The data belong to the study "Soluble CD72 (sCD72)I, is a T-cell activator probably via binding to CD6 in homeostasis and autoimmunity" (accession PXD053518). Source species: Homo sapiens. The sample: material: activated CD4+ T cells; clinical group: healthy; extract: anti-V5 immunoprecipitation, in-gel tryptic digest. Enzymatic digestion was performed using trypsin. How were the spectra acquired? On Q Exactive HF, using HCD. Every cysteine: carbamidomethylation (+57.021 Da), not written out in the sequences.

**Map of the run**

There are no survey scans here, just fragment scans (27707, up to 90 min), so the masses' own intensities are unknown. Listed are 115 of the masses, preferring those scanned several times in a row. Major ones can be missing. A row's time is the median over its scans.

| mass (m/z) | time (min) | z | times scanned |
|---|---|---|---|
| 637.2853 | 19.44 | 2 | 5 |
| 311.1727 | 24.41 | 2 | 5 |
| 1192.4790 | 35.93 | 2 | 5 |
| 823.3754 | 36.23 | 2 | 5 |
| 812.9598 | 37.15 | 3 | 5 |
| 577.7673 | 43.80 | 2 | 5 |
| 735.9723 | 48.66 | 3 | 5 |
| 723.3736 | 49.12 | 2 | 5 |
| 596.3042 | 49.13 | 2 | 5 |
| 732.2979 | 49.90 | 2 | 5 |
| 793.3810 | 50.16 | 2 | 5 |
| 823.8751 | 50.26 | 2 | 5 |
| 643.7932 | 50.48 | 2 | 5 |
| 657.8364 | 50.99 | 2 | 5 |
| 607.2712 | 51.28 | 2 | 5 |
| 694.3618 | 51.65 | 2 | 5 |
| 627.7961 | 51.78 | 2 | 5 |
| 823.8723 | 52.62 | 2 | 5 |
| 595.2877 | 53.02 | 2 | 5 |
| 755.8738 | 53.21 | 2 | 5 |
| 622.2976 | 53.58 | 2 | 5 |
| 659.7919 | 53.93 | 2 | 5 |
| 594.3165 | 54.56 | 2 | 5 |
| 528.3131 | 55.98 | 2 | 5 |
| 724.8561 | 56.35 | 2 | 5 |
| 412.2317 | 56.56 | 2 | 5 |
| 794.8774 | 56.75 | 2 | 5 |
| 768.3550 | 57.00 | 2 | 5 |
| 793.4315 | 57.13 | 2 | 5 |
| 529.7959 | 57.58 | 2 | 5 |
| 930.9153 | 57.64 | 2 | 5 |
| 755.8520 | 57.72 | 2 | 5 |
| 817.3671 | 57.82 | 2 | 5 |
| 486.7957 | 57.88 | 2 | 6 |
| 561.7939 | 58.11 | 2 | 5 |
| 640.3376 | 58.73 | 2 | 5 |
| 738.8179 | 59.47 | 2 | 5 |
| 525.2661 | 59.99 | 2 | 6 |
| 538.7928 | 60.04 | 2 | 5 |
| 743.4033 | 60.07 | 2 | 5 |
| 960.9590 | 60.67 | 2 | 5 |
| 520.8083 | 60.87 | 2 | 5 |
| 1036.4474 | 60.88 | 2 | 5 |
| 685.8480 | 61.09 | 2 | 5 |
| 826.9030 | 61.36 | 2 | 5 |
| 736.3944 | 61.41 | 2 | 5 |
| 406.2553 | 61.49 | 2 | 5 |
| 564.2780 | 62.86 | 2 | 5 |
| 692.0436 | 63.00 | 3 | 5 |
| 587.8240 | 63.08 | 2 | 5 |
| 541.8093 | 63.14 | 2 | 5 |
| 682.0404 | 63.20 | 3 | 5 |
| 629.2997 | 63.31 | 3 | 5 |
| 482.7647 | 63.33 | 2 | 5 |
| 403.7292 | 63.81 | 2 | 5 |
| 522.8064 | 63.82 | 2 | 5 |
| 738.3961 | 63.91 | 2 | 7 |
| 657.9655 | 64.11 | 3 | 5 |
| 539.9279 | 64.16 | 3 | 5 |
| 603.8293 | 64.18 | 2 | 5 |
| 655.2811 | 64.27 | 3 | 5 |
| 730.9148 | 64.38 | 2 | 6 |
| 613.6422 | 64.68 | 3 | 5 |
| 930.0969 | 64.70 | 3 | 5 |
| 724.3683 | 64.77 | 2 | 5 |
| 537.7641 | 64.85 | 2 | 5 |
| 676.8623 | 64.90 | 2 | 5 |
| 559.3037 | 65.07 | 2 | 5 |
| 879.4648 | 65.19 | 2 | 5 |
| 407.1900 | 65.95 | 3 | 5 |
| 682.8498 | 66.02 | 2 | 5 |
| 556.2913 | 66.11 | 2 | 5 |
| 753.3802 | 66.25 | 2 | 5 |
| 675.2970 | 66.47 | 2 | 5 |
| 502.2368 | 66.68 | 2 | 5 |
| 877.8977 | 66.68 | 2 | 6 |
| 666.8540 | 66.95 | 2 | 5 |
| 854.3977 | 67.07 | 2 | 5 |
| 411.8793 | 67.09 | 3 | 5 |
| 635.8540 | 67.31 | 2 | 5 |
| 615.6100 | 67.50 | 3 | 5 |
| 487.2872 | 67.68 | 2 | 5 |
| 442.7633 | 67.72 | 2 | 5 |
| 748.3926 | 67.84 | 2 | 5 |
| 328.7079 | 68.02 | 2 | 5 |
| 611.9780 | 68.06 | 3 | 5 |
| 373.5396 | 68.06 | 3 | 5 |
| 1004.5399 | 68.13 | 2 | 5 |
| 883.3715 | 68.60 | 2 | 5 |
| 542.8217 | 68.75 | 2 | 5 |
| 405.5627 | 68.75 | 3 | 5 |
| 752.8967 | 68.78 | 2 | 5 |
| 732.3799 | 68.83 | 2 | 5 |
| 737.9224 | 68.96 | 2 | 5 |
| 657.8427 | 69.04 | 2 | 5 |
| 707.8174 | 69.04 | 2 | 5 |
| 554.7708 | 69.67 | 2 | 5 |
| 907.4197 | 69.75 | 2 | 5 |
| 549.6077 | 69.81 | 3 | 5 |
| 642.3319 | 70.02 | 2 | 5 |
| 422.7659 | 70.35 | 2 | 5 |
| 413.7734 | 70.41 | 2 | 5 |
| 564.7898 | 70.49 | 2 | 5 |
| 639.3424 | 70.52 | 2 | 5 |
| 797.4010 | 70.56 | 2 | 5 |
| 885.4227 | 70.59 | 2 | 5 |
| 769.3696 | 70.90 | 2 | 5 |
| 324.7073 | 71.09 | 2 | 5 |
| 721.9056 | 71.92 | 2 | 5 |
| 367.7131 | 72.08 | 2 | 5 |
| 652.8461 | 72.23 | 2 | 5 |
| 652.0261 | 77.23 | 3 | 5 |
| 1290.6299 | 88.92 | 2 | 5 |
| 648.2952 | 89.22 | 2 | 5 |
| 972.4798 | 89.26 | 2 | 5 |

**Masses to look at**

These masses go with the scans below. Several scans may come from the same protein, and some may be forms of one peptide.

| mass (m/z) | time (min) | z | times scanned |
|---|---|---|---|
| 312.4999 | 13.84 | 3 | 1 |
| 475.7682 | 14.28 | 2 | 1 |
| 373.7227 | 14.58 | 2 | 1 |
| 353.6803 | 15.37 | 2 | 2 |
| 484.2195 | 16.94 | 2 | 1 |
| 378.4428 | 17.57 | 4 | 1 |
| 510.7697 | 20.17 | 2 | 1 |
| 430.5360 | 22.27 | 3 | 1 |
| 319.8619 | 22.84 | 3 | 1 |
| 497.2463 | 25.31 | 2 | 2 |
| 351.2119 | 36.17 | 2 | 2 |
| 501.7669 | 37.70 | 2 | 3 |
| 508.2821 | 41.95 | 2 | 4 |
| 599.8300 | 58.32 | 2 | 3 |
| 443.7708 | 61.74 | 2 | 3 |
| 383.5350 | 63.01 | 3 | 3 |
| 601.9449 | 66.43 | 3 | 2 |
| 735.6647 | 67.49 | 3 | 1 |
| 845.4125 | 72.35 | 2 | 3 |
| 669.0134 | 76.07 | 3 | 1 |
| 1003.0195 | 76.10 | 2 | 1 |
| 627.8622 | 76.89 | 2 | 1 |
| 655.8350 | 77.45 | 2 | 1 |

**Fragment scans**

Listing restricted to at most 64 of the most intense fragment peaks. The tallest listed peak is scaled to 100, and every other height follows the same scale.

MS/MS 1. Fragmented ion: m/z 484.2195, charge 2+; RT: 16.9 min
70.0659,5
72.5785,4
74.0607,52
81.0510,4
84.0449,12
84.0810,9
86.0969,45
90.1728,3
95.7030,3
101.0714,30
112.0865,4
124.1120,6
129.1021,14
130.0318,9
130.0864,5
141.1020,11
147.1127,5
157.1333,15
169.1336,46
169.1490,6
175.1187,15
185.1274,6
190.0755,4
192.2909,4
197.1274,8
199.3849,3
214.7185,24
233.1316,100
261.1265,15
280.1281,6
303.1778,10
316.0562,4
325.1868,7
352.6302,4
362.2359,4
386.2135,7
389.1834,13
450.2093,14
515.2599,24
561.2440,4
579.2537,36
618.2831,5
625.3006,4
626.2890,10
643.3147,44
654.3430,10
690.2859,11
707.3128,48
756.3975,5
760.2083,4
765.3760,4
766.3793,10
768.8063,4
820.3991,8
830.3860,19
Putative IDs:
  M(+15.99)LQEM(+15.99)QR: 99%
Protein: Guanylate-binding protein 1 (GBP1, P32455)
Labelled peaks:
- y1 +R, 175.1187
- y2 +Q, 303.1778
- y3 +M(+15.99), 450.2093
- y4 +E, 579.2537
- y5 +Q, 707.3128
- y6 +L, 820.3991
- b2 +M(+15.99)L, 261.1265
- b3 +Q, 389.1834
- y3-CH4SO, 386.2135
- y4-CH4SO, 515.2599
- y4-H2O, 561.2440
- y5-CH4SO, 643.3147
- y5-NH3, 690.2859
- y6-CH4SO, 756.3975
- b2-CH4SO, 197.1274
- b3-CH4SO, 325.1868
- a2, 233.1316
- imm. E-H2O, 84.0449
- imm. L/I, 86.0969
- imm. Q, 101.0714
- imm. R-NH3, 112.0865

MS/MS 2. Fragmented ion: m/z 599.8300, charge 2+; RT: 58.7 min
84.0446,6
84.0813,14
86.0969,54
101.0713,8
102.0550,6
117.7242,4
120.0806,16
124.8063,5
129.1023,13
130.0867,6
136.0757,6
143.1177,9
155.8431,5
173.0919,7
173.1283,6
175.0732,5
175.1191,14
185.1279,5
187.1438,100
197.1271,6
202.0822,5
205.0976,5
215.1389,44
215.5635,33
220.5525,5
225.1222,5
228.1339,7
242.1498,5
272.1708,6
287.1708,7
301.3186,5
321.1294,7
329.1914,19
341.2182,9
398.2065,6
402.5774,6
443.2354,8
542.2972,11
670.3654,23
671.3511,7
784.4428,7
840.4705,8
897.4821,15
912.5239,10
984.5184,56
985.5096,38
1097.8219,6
Putative IDs:
  TLSGGIQVNGPR: 99%
Protein: Guanylate-binding protein 1 (GBP1, P32455)
Labelled peaks:
- y1 +R, 175.1191
- y2 +P, 272.1708
- y3 +G, 329.1914
- y4 +N, 443.2354
- y5 +V, 542.2972
- y6 +Q, 670.3654
- y8 +GI, 840.4705
- y9 +G, 897.4821
- y10 +S, 984.5184
- b2 +TL, 215.1389
- b2-H2O, 197.1271
- b5-H2O, 398.2065
- a2, 187.1438
- int SGG, 202.0822
- int QV, 228.1339
- int IQ, 242.1498
- int IQV, 341.2182
- imm. Q-NH3, 84.0446
- imm. L/I, 86.0969
- imm. Q, 101.0713

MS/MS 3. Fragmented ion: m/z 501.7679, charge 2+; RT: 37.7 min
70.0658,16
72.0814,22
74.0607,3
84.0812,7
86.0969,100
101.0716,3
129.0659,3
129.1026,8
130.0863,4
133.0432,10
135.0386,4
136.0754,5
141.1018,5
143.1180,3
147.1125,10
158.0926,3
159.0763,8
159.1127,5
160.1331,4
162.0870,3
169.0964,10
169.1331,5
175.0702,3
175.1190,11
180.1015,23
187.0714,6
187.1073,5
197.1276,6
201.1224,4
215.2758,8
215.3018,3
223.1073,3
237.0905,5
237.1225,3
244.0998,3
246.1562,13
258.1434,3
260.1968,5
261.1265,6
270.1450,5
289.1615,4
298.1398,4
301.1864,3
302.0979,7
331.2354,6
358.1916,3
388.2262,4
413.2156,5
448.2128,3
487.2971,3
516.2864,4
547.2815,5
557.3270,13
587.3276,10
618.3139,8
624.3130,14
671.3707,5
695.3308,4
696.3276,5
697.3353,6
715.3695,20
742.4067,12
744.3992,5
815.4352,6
Putative IDs:
  LM(+15.99)ANPEALK: 99%
Protein: Guanylate-binding protein 1 (GBP1, P32455)
Labelled peaks:
- y1 +K, 147.1125
- y2 +L, 260.1968
- y3 +A, 331.2354
- y5 +PE, 557.3270
- y6 +N, 671.3707
- y7 +A, 742.4067
- b2 +LM(+15.99), 261.1265
- y1-H2O, 129.1026
- y1-NH3, 130.0863
- b2-CH4SO, 197.1276
- int PEA, 298.1398
- imm. P, 70.0658
- imm. K-NH3, 84.0812
- imm. L/I, 86.0969

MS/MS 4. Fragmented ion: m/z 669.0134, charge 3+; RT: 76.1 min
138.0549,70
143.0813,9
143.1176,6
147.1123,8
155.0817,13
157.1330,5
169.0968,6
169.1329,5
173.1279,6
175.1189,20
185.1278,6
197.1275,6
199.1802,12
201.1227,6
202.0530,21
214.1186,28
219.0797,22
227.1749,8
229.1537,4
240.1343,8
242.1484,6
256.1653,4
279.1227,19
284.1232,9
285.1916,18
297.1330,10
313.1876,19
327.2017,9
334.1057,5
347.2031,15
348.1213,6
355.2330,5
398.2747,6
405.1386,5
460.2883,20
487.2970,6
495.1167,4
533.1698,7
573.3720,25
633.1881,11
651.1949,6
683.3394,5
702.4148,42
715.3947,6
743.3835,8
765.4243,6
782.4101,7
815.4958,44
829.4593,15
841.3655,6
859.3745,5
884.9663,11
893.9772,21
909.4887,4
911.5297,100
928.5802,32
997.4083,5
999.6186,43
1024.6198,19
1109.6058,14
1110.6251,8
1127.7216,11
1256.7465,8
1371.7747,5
Putative IDs:
  AM(+15.99)EGAGTDEKALIEILATR: 99%
Protein: Annexin A6 (ANXA6, P08133)
Labelled peaks:
- y1 +R, 175.1189
- y3 +AT, 347.2031
- y4 +L, 460.2883
- y5 +I, 573.3720
- y6 +E, 702.4148
- y7 +I, 815.4958
- y8 +L, 928.5802
- y9 +A, 999.6186
- y10 +K, 1127.7216
- y11 +E, 1256.7465
- y12 +D, 1371.7747
- y14²⁺ +GT, 765.4243
- y16²⁺ +GA, 829.4593
- y17²⁺ +E, 893.9772
- b2 +AM(+15.99), 219.0797
- b3 +E, 348.1213
- b4 +G, 405.1386
- y17-H2O²⁺, 884.9663
- b2-CH4SO, 155.0817
- b3-CH4SO, 284.1232
- int M(+15.99)EG, 334.1057

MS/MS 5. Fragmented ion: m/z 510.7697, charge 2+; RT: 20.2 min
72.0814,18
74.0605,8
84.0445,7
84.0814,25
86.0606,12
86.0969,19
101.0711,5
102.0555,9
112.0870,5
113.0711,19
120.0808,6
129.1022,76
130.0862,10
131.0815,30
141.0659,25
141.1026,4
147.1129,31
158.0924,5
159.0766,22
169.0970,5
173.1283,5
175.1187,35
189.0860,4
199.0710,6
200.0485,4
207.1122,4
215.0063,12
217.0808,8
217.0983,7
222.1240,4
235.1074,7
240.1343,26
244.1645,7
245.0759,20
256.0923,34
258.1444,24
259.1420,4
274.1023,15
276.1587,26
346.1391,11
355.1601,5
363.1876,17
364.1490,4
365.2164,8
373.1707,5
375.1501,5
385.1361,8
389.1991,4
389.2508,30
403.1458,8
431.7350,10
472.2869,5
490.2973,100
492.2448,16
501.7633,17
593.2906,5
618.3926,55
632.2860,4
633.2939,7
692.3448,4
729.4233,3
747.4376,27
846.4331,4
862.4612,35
Putative IDs:
  GTDEKTLTR: 99%
Protein: Annexin A6 (ANXA6, P08133)
Labelled peaks:
- y1 +R, 175.1187
- y3 +LT, 389.2508
- y4 +T, 490.2973
- y5 +K, 618.3926
- y6 +E, 747.4376
- y7 +D, 862.4612
- y7²⁺, 431.7350
- b2 +GT, 159.0766
- b3 +D, 274.1023
- b4 +E, 403.1458
- b6 +KT, 632.2860
- y1-NH3, 158.0924
- y2-NH3, 259.1420
- y4-H2O, 472.2869
- y6-H2O, 729.4233
- y6-H2O²⁺, 365.2164
- b2-H2O, 141.0659
- b3-H2O, 256.0923
- b4-H2O, 385.1361
- a2, 131.0815
- a4, 375.1501
- precursor-H2O²⁺, 501.7633
- int TD-CO, 189.0860
- int TD-H2O, 199.0710
- int TD, 217.0808
- int EK-H2O, 240.1343
- int DE, 245.0759
- int EK, 258.1444
- int DEK-H2O, 355.1601
- int DEK, 373.1707
- imm. T, 74.0605
- imm. E-H2O, 84.0445
- imm. K-NH3, 84.0814
- imm. L/I, 86.0969
- imm. E, 102.0555
- imm. R-NH3, 112.0870

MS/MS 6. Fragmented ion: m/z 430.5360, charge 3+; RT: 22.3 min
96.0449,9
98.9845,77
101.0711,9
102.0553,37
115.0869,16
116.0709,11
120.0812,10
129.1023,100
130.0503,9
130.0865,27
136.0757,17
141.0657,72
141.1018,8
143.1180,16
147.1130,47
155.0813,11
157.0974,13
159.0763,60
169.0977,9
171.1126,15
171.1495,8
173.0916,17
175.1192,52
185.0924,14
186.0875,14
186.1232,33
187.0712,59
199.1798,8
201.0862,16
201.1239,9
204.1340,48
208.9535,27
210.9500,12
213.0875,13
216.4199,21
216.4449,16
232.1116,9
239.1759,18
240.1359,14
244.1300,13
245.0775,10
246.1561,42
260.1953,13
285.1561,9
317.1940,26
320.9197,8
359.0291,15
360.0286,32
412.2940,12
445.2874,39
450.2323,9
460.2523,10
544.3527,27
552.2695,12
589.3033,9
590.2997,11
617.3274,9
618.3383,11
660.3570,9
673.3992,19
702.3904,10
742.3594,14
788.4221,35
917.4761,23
Putative IDs:
  ADGEEDEVKAAR: 99%
Protein: Spliceosome associated factor 3, U4/U6 recycling protein (SART3, Q15020)
Labelled peaks:
- y1 +R, 175.1192
- y2 +A, 246.1561
- y3 +A, 317.1940
- y4 +K, 445.2874
- y5 +V, 544.3527
- y6 +E, 673.3992
- y7 +D, 788.4221
- y8 +E, 917.4761
- y10²⁺ +GE, 552.2695
- b2 +AD, 187.0712
- y8-H2O²⁺, 450.2323
- a2, 159.0763
- imm. E, 102.0553

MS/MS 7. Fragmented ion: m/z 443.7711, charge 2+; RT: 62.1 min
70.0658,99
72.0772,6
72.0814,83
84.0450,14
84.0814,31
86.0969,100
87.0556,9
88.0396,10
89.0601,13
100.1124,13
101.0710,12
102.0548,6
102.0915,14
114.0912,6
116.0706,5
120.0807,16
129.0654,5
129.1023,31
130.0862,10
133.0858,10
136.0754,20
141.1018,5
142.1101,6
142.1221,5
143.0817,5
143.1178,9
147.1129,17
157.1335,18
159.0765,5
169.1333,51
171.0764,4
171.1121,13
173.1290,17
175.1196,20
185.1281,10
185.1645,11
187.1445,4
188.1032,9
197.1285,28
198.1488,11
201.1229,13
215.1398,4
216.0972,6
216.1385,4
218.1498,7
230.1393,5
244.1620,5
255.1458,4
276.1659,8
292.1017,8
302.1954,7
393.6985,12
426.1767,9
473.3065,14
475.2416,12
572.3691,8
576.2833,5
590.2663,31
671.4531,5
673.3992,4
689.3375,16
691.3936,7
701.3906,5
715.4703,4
Putative IDs: none found

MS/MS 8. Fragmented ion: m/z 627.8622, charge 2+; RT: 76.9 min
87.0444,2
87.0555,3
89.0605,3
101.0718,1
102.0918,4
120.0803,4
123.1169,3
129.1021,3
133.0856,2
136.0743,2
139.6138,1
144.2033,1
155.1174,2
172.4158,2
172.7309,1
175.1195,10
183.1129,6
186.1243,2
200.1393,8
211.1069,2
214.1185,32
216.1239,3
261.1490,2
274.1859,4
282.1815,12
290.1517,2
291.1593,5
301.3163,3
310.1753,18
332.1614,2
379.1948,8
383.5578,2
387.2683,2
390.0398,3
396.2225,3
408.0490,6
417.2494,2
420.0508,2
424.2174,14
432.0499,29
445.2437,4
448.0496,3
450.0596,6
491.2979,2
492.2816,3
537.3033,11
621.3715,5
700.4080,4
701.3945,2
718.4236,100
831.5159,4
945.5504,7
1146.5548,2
Putative IDs:
  (-17.03)-QVVNIPSFIVR: 99%
Protein: Small ribosomal subunit protein uS4 (RPS9, P46781)
Labelled peaks:
- y1 +R, 175.1195
- y2 +V, 274.1859
- y3 +I, 387.2683
- y5 +SF, 621.3715
- y6 +P, 718.4236
- y7 +I, 831.5159
- y8 +N, 945.5504
- b2 +(-17.03)-QV, 211.1069
- b3 +V, 310.1753
- b4 +N, 424.2174
- b5 +I, 537.3033
- y6-H2O, 700.4080
- y6-NH3, 701.3945
- a2, 183.1129
- a3, 282.1815
- a4, 396.2225
- int VN-CO, 186.1243
- int VN, 214.1185
- int PSF, 332.1614
- int IPSF, 445.2437
- imm. N, 87.0555
- imm. Q, 101.0718
- imm. F, 120.0803

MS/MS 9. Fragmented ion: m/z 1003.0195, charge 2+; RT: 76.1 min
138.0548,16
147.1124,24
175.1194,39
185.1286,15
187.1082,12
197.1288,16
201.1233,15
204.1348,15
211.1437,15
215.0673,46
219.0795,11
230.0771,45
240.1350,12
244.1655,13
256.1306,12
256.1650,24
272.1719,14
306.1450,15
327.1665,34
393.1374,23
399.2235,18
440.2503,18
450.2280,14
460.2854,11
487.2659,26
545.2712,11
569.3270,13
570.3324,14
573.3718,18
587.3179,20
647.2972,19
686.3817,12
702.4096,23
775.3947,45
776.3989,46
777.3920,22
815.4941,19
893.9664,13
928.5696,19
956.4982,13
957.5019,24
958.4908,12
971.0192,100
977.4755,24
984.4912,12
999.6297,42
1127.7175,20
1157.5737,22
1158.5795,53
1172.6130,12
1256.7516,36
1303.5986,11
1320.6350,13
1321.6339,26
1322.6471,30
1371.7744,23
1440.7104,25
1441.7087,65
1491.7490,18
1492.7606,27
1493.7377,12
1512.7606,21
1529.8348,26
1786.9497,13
The same neutral mass as scan 4, in a different charge state and at about the same time. Shared peaks include scan 4's y6, y7, y8, y9, y10, y11, y12 and y17²⁺.
Putative IDs:
  AM(+15.99)EGAGTDEKALIEILATR: 99%
Protein: Annexin A6 (ANXA6, P08133)
Labelled peaks:
- y1 +R, 175.1194
- y4 +LAT, 460.2854
- y5 +I, 573.3718
- y6 +E, 702.4096
- y7 +I, 815.4941
- y8 +L, 928.5696
- y9 +A, 999.6297
- y10 +K, 1127.7175
- y11 +E, 1256.7516
- y12 +D, 1371.7744
- y12²⁺, 686.3817
- y14 +GT, 1529.8348
- y17 +EGA, 1786.9497
- y17²⁺, 893.9664
- b2 +AM(+15.99), 219.0795
- b13, 1303.5986
- y18-H2O²⁺, 958.4908
- precursor-CH4SO²⁺, 971.0192

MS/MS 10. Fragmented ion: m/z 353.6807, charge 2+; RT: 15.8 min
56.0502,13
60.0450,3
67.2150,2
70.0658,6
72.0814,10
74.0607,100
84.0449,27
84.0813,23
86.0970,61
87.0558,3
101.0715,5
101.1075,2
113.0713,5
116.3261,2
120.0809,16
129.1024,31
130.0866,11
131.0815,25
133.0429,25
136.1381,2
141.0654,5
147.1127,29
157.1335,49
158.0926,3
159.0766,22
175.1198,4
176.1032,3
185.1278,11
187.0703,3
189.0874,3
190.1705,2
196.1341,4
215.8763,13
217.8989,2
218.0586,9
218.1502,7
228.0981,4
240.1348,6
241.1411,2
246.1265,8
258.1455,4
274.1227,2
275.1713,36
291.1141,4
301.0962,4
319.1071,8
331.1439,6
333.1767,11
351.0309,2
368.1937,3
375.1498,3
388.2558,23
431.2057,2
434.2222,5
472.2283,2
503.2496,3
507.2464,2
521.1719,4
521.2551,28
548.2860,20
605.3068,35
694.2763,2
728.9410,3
Putative IDs:
  TGCIGAK: 99%
Protein: Large ribosomal subunit protein uL5 (RPL11, P62913)
Labelled peaks:
- y1 +K, 147.1127
- y2 +A, 218.1502
- y3 +G, 275.1713
- y4 +I, 388.2558
- y5 +C, 548.2860
- y6 +G, 605.3068
- b2 +TG, 159.0766
- b3 +C, 319.1071
- y1-H2O, 129.1024
- y1-NH3, 130.0866
- y3-NH3, 258.1455
- b2-H2O, 141.0654
- b3-H2O, 301.0962
- a1, 74.0607
- a2, 131.0815
- a3, 291.1141
- int GC, 218.0586
- int CI-CO, 246.1265
- int CI, 274.1227
- int GCI, 331.1439
- imm. K-NH3, 84.0813
- imm. L/I, 86.0970
- imm. K, 101.1075
- imm. C(cam), 133.0429

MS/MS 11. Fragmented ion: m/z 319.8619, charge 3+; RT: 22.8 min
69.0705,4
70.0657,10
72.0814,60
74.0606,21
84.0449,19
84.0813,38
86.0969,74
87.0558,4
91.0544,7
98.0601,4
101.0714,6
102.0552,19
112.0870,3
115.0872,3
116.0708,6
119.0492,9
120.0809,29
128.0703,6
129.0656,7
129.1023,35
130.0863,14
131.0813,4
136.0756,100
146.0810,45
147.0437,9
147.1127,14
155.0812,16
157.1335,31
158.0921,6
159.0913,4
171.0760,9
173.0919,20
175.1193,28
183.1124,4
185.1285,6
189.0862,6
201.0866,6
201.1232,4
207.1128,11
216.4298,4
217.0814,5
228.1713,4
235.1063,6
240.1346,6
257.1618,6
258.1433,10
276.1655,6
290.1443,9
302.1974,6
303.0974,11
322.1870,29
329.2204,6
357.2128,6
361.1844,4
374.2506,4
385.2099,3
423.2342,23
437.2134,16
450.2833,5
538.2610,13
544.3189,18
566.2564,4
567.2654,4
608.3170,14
Putative IDs:
  VKEVNLQK: 80%
Protein: U3 small nucleolar RNA-associated protein NOL7 (NOL7, Q9UMY1), if the peptide is right
Labelled peaks:
- y1 +K, 147.1127
- y1²⁺, 74.0606
- b2 +VK, 228.1713
- b3 +E, 357.2128
- y1-H2O, 129.1023
- y1-NH3, 130.0863
- y2-H2O, 257.1618
- y2-NH3, 258.1433
- a3, 329.2204
- imm. V, 72.0814
- imm. E-H2O, 84.0449
- imm. K-NH3, 84.0813
- imm. L/I, 86.0969
- imm. N, 87.0558
- imm. Q, 101.0714
- imm. E, 102.0552

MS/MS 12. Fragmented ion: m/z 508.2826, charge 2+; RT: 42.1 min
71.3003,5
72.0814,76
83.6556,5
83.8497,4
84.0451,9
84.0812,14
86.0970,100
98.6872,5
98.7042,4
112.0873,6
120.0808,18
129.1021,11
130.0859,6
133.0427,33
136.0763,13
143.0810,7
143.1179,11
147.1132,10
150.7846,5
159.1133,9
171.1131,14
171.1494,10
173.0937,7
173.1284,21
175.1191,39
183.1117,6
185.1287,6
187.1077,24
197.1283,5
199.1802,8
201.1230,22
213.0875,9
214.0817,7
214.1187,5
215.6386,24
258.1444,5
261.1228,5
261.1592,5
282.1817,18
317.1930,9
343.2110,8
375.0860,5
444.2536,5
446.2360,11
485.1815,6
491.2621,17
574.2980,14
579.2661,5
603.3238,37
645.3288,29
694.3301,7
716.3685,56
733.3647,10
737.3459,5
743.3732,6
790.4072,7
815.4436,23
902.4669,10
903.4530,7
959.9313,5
Putative IDs:
  LSVAAQEAAR: 90%
Protein: Plectin (PLEC, Q15149)
Labelled peaks:
- y1 +R, 175.1191
- y3 +AA, 317.1930
- y4 +E, 446.2360
- y5 +Q, 574.2980
- y6 +A, 645.3288
- y7 +A, 716.3685
- y8 +V, 815.4436
- y9 +S, 902.4669
- b2 +LS, 201.1230
- b2-H2O, 183.1117
- b3-H2O, 282.1817
- a2, 173.1284
- int AA, 143.0810
- int VA-CO, 143.1179
- int SV-CO, 159.1133
- int VA, 171.1131
- int SV, 187.1077
- int SVA, 258.1444
- imm. V, 72.0814
- imm. E-H2O, 84.0451
- imm. L/I, 86.0970
- imm. R-NH3, 112.0873

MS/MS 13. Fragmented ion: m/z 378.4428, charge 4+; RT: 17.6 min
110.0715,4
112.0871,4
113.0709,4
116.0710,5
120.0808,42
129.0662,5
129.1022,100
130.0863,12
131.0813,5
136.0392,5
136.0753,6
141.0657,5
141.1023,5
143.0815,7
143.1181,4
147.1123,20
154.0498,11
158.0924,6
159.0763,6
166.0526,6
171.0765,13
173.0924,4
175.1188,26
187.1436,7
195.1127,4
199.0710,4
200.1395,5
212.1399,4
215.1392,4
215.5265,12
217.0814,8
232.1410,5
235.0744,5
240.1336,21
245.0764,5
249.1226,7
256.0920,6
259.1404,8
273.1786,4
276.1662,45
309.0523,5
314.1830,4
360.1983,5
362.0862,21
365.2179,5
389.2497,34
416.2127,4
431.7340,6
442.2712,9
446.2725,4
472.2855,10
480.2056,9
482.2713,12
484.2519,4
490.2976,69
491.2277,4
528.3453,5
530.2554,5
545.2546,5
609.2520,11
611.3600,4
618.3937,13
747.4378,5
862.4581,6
Against scan 5, the neutral mass is about 490.22 Da heavier. Shared peaks include that scan's y1, y3, y4, y5, y6, y7 and y7²⁺.
Putative IDs:
  SM(+15.99)KGAGTDEKTLTR: 99%
Protein: Annexin A6 (ANXA6, P08133)
Labelled peaks:
- y1 +R, 175.1188
- y2 +T, 276.1662
- y3 +L, 389.2497
- y4 +T, 490.2976
- y5 +K, 618.3937
- y6 +E, 747.4378
- y7 +D, 862.4581
- y7²⁺, 431.7340
- b2 +SM(+15.99), 235.0744
- b5 +KGA, 491.2277
- y1-NH3, 158.0924
- y2-NH3, 259.1404
- y4-H2O, 472.2855
- y6-H2O²⁺, 365.2179
- b2-CH4SO, 171.0765
- b6-CH4SO, 484.2519
- int KGAG, 314.1830
- imm. R-NH3, 112.0871

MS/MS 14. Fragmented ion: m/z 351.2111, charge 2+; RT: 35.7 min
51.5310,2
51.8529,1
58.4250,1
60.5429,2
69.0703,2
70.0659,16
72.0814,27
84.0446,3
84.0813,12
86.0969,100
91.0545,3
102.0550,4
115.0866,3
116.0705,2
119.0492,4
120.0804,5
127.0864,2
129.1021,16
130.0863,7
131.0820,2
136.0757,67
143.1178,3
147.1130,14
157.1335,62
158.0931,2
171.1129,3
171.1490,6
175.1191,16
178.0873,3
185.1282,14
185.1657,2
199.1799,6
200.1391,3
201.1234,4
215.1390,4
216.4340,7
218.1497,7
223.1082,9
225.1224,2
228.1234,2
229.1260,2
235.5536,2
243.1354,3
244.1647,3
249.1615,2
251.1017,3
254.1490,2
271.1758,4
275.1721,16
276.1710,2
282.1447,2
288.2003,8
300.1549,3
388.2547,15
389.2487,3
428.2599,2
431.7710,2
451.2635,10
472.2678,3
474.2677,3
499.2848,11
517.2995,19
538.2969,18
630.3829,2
Putative IDs:
  ALELGAK: 85%
  ALEIGAK: 5%
I/L variants: identical fragment masses.
Protein: DNA repair protein XRCC1 (XRCC1, P18887) (or a close relative)
Labelled peaks, assuming the first:
- y1 +K, 147.1130
- y2 +A, 218.1497
- y3 +G, 275.1721
- y4 +L, 388.2547
- y5 +E, 517.2995
- y6 +L, 630.3829
- b2 +AL, 185.1282
- y1-H2O, 129.1021
- y1-NH3, 130.0863
- y2-H2O, 200.1391
- y2-NH3, 201.1234
- y5-H2O, 499.2848
- a2, 157.1335
- int LG-CO, 143.1178
- int LG, 171.1129
- int LE-CO, 215.1390
- int LE-H2O, 225.1224
- int LE, 243.1354
- int ELG-H2O, 282.1447
- int ELG, 300.1549
- imm. E-H2O, 84.0446
- imm. K-NH3, 84.0813
- imm. L/I, 86.0969
- imm. E, 102.0550

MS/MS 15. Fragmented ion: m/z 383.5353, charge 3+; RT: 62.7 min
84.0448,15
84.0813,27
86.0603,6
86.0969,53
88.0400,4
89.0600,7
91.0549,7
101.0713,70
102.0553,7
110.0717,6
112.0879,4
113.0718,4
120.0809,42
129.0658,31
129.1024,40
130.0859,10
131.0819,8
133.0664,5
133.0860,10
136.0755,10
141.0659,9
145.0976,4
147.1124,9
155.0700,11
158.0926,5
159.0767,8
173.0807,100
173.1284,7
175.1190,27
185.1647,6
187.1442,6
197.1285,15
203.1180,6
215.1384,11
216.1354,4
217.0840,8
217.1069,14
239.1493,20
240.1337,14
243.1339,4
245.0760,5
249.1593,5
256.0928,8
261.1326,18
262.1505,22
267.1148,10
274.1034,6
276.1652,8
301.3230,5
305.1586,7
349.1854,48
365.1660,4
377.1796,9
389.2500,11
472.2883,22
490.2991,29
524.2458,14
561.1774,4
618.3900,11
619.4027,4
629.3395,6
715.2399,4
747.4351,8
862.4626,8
Relative to scan 5, the neutral mass is about 128.06 Da heavier. The peaks in common include scan 5's y1, y3, y4, y5, y6 and y7.
Putative IDs:
  GAGTDEKTLTR: 99%
Protein: Annexin A6 (ANXA6, P08133)
Labelled peaks:
- y1 +R, 175.1190
- y2 +T, 276.1652
- y3 +L, 389.2500
- y4 +T, 490.2991
- y5 +K, 618.3900
- y6 +E, 747.4351
- y7 +D, 862.4626
- b2 +GA, 129.0658
- y4-H2O, 472.2883
- a2, 101.0713
- a3, 158.0926
- int GTD-H2O, 256.0928
- int GTD, 274.1034
- imm. E-H2O, 84.0448
- imm. K-NH3, 84.0813
- imm. L/I, 86.0969
- imm. D, 88.0400
- imm. E, 102.0553
- imm. R-NH3, 112.0879

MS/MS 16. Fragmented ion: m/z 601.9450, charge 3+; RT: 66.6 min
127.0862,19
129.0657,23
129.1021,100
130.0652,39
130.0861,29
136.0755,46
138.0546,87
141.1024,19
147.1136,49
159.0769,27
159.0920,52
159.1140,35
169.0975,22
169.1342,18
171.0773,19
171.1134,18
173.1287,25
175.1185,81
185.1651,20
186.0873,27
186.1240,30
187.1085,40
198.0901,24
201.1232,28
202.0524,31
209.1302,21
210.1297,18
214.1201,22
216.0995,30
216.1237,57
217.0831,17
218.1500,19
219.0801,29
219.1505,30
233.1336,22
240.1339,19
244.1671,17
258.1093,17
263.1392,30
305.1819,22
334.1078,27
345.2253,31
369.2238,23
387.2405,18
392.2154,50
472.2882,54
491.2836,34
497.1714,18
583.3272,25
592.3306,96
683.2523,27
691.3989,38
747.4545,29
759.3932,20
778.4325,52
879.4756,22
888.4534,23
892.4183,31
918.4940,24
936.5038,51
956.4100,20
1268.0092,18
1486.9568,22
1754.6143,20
Putative IDs: unassigned

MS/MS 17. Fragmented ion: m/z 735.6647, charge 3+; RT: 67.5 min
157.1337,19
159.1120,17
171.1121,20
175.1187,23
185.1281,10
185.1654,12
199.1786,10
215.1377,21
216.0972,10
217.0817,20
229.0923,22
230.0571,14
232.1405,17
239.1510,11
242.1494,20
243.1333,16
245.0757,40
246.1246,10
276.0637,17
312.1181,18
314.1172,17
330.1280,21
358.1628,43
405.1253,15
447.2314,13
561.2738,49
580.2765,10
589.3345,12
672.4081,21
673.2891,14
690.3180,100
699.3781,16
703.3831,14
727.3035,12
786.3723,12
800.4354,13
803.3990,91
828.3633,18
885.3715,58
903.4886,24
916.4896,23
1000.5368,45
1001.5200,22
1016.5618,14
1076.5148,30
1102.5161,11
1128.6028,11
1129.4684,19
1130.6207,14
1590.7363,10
Putative IDs:
  (+42.01)-ASEIHM(+15.99)TGPM(+15.99)CLIENTNGR: 99%
Protein: Guanylate-binding protein 1 (GBP1, P32455)
Labelled peaks:
- y1 +R, 175.1187
- y2 +G, 232.1405
- y4 +TN, 447.2314
- y5 +N, 561.2738
- y6 +E, 690.3180
- y7 +I, 803.3990
- y8 +L, 916.4896
- y9 +C, 1076.5148
- b3 +(+42.01)-ASE, 330.1280
- b5 +IH, 580.2765
- b6 +M(+15.99), 727.3035
- b7 +T, 828.3633
- b8 +G, 885.3715
- b10 +PM(+15.99), 1129.4684
- y6-NH3, 673.2891
- y7-NH3, 786.3723
- b3-H2O, 312.1181
- int EI-CO, 215.1377
- int NT, 216.0972
- int SE, 217.0817
- int EI, 243.1333
- int PM(+15.99)C, 405.1253

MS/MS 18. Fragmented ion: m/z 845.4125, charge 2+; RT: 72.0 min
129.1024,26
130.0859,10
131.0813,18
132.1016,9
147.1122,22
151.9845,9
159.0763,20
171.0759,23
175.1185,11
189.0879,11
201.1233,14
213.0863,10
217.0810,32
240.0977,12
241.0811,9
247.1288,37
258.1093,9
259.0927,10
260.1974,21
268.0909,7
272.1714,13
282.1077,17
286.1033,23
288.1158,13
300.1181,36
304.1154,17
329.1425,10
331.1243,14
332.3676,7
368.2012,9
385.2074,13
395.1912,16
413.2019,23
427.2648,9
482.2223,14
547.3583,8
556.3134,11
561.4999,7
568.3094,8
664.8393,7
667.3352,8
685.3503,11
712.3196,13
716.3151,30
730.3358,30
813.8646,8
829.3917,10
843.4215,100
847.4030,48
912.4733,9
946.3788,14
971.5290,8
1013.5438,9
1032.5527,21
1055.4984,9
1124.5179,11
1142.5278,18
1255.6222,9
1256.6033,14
Putative IDs:
  SAEEGKQIPDSLSTDL: 99%
Protein: Dedicator of cytokinesis protein 2 (DOCK2, Q92608)
Labelled peaks:
- y1 +L, 132.1016
- y2 +D, 247.1288
- y8, 847.4030
- b2 +SA, 159.0763
- b3 +E, 288.1158
- b7, 730.3358
- b8 +I, 843.4215
- b10 +PD, 1055.4984
- b11 +S, 1142.5278
- b12 +L, 1255.6222
- y8-H2O, 829.3917
- b7-H2O, 712.3196
- b11-H2O, 1124.5179
- a2, 131.0813
- int PDS-H2O, 282.1077
- int STD-H2O, 286.1033
- int PDS, 300.1181
- int STD, 304.1154
- int IPDS, 413.2019
- int GKQI, 427.2648

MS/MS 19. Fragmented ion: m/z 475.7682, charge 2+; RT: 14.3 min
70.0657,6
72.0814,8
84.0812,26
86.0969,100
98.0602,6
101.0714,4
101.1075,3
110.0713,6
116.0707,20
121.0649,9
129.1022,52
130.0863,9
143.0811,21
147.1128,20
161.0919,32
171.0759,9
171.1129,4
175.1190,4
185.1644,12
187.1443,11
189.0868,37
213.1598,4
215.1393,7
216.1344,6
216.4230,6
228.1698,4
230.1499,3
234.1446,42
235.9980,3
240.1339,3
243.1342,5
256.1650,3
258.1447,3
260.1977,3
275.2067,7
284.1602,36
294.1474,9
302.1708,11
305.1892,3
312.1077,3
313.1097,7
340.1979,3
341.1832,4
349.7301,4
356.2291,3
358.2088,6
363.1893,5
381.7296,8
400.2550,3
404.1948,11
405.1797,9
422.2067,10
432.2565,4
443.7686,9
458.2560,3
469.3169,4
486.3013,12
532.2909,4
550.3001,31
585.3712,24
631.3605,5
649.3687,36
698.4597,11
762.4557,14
Putative IDs:
  STIVKQM(+15.99)K: 99%
Protein: Guanine nucleotide-binding protein G(i) subunit alpha-2 (GNAI2, P04899) (or a close relative)
Labelled peaks:
- y1 +K, 147.1128
- y2 +M(+15.99), 294.1474
- y3 +Q, 422.2067
- y4 +K, 550.3001
- y5 +V, 649.3687
- y6 +I, 762.4557
- y6²⁺, 381.7296
- y7²⁺ +T, 432.2565
- b2 +ST, 189.0868
- b3 +I, 302.1708
- y1-H2O, 129.1022
- y1-NH3, 130.0863
- y2-CH4SO, 230.1499
- y3-CH4SO, 358.2088
- y3-H2O, 404.1948
- y3-NH3, 405.1797
- y4-CH4SO, 486.3013
- y4-H2O, 532.2909
- y5-CH4SO, 585.3712
- y6-CH4SO, 698.4597
- y6-CH4SO²⁺, 349.7301
- y7-CH4SO²⁺, 400.2550
- b2-H2O, 171.0759
- b3-H2O, 284.1602
- b5-H2O²⁺, 256.1650
- a2, 161.0919
- precursor-CH4SO²⁺, 443.7686
- int IV-CO, 185.1644
- int TI-CO, 187.1443
- int IV, 213.1598
- int TI, 215.1393
- int VK, 228.1698
- int VKQ, 356.2291
- imm. V, 72.0814
- imm. K-NH3, 84.0812
- imm. L/I, 86.0969
- imm. Q, 101.0714
- imm. K, 101.1075

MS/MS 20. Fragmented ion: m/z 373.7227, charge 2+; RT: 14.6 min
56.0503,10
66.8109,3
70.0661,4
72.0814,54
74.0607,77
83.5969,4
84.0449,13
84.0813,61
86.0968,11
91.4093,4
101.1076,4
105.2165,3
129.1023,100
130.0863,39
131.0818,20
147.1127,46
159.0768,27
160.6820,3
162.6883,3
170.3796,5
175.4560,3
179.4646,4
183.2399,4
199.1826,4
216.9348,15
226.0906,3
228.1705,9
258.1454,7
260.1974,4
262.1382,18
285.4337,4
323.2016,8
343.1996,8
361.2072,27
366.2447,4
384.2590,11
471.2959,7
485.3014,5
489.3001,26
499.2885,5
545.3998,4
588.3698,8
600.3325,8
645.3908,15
Putative IDs:
  TGVKVDK: 99%
Protein: Rho GDP-dissociation inhibitor 2 (ARHGDIB, P52566)
Labelled peaks:
- y1 +K, 147.1127
- y2 +D, 262.1382
- y3 +V, 361.2072
- y4 +K, 489.3001
- y5 +V, 588.3698
- y6 +G, 645.3908
- y6²⁺, 323.2016
- b2 +TG, 159.0768
- b3 +V, 258.1454
- b5 +KV, 485.3014
- b6 +D, 600.3325
- y1-H2O, 129.1023
- y1-NH3, 130.0863
- y3-H2O, 343.1996
- y4-H2O, 471.2959
- a1, 74.0607
- a2, 131.0818
- int VK, 228.1705
- int GVKV, 384.2590
- imm. V, 72.0814
- imm. K-NH3, 84.0813
- imm. K, 101.1076

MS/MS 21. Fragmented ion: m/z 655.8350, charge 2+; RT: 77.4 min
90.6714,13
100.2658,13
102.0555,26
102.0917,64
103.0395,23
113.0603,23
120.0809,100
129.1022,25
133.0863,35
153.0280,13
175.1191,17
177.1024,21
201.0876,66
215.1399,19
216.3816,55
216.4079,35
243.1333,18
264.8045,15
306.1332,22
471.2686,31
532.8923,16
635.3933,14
Putative IDs: unidentified

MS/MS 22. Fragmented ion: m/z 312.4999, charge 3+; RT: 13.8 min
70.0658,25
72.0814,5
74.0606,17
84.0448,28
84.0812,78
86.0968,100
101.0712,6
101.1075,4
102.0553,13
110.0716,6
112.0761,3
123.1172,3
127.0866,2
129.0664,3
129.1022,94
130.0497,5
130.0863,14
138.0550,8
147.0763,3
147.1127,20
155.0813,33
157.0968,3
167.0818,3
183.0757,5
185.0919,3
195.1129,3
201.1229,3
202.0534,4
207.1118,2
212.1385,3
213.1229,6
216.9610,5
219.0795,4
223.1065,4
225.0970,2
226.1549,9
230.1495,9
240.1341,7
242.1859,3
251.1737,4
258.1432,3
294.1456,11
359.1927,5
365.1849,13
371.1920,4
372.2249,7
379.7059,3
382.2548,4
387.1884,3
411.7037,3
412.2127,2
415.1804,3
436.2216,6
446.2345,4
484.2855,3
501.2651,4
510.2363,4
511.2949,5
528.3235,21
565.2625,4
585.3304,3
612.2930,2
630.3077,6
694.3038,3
Putative IDs:
  LKEEAAM(+15.99)K: 99%
Protein: Protein FAM162A (FAM162A, Q96A26)
Labelled peaks:
- y1 +K, 147.1127
- y1²⁺, 74.0606
- y2 +M(+15.99), 294.1456
- y3 +A, 365.1849
- y4 +A, 436.2216
- y5 +E, 565.2625
- y6 +E, 694.3038
- y7²⁺ +K, 411.7037
- b2 +LK, 242.1859
- y1-H2O, 129.1022
- y1-NH3, 130.0863
- y2-CH4SO, 230.1495
- y4-CH4SO, 372.2249
- y5-CH4SO, 501.2651
- y6-CH4SO, 630.3077
- y7-CH4SO²⁺, 379.7059
- int KEE, 387.1884
- imm. E-H2O, 84.0448
- imm. K-NH3, 84.0812
- imm. L/I, 86.0968
- imm. K, 101.1075
- imm. E, 102.0553

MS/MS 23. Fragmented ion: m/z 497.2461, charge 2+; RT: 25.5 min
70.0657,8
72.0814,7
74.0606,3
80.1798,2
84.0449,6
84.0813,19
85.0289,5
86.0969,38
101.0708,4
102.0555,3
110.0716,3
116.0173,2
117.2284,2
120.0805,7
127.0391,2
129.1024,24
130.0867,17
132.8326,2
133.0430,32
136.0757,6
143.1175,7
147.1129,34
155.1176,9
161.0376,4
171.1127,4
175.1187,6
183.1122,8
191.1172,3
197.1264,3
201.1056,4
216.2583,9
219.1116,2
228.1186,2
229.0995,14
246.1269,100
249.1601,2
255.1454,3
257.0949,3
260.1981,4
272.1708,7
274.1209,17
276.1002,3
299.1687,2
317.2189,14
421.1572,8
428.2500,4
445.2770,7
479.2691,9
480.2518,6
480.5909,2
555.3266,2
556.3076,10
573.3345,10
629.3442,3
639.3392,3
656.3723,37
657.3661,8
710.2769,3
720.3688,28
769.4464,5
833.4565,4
Putative IDs:
  CLM(+15.99)QQGIK: 99%
Protein: Fermitin family homolog 3 (FERMT3, Q86UX7)
Labelled peaks:
- y1 +K, 147.1129
- y2 +I, 260.1981
- y3 +G, 317.2189
- y4 +Q, 445.2770
- y5 +Q, 573.3345
- y6 +M(+15.99), 720.3688
- y7 +L, 833.4565
- b2 +CL, 274.1209
- b3 +M(+15.99), 421.1572
- y1-H2O, 129.1024
- y1-NH3, 130.0867
- y4-NH3, 428.2500
- y5-NH3, 556.3076
- y6-CH4SO, 656.3723
- a1, 133.0430
- a2, 246.1269
- int GI-CO, 143.1175
- int GI, 171.1127
- int M(+15.99)Q, 276.1002
- int QGI, 299.1687
- imm. Q-NH3, 84.0449
- imm. K-NH3, 84.0813
- imm. L/I, 86.0969
- imm. Q, 101.0708

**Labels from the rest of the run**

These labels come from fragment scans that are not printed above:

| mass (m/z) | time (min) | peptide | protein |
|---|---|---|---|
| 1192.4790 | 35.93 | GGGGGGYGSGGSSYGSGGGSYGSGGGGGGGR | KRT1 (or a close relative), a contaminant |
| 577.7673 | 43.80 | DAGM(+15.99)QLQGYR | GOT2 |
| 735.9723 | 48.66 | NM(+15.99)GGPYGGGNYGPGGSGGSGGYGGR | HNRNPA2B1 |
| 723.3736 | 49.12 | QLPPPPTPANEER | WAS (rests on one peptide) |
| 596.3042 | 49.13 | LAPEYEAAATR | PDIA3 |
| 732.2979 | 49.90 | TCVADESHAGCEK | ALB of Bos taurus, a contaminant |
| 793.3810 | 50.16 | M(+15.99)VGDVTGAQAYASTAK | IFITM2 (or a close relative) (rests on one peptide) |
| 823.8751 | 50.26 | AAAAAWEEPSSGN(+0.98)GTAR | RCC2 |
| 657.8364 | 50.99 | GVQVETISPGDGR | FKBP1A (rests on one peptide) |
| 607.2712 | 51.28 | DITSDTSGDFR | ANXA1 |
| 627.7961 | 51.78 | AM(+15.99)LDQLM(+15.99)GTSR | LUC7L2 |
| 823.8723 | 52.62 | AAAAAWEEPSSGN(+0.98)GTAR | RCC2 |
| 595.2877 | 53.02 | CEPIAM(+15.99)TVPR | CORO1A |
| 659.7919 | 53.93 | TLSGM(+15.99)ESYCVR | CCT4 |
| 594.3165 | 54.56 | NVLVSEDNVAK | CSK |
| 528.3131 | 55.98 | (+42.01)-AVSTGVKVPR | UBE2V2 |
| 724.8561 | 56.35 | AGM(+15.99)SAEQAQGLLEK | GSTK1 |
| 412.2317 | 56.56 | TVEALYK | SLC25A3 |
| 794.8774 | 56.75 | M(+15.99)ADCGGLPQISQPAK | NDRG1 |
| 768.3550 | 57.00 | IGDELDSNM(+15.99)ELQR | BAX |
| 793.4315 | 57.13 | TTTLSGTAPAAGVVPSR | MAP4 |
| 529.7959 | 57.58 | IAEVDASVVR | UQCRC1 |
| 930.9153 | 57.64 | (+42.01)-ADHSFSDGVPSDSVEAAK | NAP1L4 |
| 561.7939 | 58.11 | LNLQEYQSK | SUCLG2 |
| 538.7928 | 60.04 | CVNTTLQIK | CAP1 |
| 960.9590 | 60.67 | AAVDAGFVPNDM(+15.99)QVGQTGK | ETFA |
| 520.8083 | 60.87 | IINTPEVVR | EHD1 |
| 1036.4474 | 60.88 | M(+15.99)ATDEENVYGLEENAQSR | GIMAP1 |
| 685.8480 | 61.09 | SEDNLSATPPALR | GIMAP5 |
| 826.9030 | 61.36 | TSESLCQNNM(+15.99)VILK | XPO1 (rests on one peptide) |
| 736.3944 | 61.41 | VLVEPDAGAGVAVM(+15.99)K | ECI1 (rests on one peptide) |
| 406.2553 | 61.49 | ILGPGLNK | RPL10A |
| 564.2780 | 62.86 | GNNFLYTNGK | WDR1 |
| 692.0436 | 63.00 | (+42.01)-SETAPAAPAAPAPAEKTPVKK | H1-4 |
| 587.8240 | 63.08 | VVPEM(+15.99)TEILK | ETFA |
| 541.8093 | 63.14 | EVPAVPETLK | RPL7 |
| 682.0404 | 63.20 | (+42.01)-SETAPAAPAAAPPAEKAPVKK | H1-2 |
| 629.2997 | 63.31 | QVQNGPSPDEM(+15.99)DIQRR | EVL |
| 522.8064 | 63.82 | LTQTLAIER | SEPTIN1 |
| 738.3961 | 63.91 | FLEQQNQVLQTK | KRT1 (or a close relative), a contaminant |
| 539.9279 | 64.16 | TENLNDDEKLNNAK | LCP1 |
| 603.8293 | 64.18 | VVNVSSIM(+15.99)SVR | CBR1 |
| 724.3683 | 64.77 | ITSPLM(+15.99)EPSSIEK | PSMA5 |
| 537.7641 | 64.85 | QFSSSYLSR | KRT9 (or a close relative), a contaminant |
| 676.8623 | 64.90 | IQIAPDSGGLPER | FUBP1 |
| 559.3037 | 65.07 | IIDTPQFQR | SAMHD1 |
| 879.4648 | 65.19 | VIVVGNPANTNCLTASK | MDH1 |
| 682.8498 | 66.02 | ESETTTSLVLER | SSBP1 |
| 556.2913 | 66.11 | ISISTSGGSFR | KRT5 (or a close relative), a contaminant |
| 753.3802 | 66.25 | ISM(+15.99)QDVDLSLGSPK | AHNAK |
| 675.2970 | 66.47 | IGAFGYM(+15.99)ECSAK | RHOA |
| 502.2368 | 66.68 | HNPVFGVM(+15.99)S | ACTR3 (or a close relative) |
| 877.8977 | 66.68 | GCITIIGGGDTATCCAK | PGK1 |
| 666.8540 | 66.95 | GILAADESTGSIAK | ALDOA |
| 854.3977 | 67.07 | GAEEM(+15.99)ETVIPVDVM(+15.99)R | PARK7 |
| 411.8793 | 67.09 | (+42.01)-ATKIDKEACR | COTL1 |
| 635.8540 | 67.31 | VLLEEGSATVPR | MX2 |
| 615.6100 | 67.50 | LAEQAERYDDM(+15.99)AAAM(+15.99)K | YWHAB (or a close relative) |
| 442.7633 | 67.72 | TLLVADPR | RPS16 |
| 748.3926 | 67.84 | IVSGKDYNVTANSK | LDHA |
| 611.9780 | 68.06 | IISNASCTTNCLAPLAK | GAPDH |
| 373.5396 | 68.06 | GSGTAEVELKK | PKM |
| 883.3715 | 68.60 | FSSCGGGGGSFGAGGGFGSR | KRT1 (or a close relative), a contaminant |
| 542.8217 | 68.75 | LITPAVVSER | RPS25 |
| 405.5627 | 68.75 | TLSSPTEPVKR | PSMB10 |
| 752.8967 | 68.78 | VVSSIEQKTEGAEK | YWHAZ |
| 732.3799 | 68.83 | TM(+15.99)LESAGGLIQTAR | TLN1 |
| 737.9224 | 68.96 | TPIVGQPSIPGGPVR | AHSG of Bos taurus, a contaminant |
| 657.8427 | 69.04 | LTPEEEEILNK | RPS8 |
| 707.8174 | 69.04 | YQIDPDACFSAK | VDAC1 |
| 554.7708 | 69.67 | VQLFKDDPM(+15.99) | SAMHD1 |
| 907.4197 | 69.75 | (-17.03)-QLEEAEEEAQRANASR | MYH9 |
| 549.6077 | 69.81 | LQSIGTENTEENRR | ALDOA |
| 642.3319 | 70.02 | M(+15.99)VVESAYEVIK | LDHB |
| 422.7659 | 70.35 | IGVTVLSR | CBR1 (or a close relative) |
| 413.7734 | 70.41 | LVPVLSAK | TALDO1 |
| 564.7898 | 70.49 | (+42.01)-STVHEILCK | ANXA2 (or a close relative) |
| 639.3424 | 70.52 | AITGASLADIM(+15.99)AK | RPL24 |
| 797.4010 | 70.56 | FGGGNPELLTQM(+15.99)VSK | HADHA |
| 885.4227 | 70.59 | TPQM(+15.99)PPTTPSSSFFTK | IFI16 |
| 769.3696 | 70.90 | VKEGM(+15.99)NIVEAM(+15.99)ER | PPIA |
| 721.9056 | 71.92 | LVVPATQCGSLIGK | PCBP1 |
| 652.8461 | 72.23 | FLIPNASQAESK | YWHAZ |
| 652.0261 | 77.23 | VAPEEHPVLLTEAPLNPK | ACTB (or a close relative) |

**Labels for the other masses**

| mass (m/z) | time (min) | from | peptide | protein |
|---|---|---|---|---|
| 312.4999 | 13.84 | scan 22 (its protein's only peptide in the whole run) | LKEEAAM(+15.99)K | FAM162A (rests on one peptide) |
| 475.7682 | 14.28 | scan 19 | STIVKQM(+15.99)K | GNAI2 (or a close relative) |
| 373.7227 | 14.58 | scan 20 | TGVKVDK | ARHGDIB |
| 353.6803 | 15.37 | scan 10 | TGCIGAK | RPL11 |
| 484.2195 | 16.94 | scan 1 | M(+15.99)LQEM(+15.99)QR | GBP1 |
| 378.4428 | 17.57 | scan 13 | SM(+15.99)KGAGTDEKTLTR | ANXA6 |
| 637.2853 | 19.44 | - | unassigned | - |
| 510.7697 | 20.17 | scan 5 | GTDEKTLTR | ANXA6 |
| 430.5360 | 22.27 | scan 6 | ADGEEDEVKAAR | SART3 |
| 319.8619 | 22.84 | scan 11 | VKEVNLQK (uncertain) | NOL7, if the peptide is right |
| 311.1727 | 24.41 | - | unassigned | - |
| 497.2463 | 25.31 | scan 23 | CLM(+15.99)QQGIK | FERMT3 |
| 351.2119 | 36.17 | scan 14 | ALELGAK | XRCC1 (or a close relative) |
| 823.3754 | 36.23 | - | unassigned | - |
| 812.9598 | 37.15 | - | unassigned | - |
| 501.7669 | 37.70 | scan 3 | LM(+15.99)ANPEALK | GBP1 |
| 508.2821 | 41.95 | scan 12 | LSVAAQEAAR | PLEC |
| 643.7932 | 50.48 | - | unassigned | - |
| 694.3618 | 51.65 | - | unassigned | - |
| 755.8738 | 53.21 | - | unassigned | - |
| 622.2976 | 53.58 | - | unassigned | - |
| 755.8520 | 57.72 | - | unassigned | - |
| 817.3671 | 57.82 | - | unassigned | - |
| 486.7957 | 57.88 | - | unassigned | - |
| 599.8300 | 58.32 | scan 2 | TLSGGIQVNGPR | GBP1 |
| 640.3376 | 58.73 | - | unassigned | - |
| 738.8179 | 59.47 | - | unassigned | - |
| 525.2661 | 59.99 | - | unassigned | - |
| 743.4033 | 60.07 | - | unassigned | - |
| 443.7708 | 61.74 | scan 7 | unassigned | - |
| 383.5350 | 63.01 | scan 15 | GAGTDEKTLTR | ANXA6 |
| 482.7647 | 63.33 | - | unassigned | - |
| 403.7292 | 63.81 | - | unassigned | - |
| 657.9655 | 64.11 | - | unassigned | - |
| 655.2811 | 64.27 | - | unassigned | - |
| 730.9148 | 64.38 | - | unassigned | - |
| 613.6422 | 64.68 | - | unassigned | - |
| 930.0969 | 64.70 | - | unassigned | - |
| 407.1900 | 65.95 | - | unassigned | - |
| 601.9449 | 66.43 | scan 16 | unassigned | - |
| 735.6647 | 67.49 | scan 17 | (+42.01)-ASEIHM(+15.99)TGPM(+15.99)CLIENTNGR | GBP1 |
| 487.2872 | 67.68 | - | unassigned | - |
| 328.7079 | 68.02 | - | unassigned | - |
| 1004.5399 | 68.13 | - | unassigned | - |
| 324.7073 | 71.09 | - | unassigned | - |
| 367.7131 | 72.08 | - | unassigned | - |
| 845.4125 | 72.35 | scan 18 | SAEEGKQIPDSLSTDL | DOCK2 |
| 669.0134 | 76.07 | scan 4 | AM(+15.99)EGAGTDEKALIEILATR | ANXA6 |
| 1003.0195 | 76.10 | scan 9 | AM(+15.99)EGAGTDEKALIEILATR | ANXA6 |
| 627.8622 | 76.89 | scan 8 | (-17.03)-QVVNIPSFIVR | RPS9 |
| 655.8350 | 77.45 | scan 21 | unassigned | - |
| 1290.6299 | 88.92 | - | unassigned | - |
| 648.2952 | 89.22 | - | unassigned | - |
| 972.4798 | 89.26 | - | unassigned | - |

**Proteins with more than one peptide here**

- Scans 1, 2, 3 and 17: 4 peptides of Guanylate-binding protein 1 (GBP1, P32455). These scans cover residues 2-29, 281-292 and 505-511 of its 592 residues.
- Scans 4, 5, 9, 13 and 15: 4 peptides of Annexin A6 (ANXA6, P08133). These scans cover residues 447-465 and 611-624 of its 673 residues.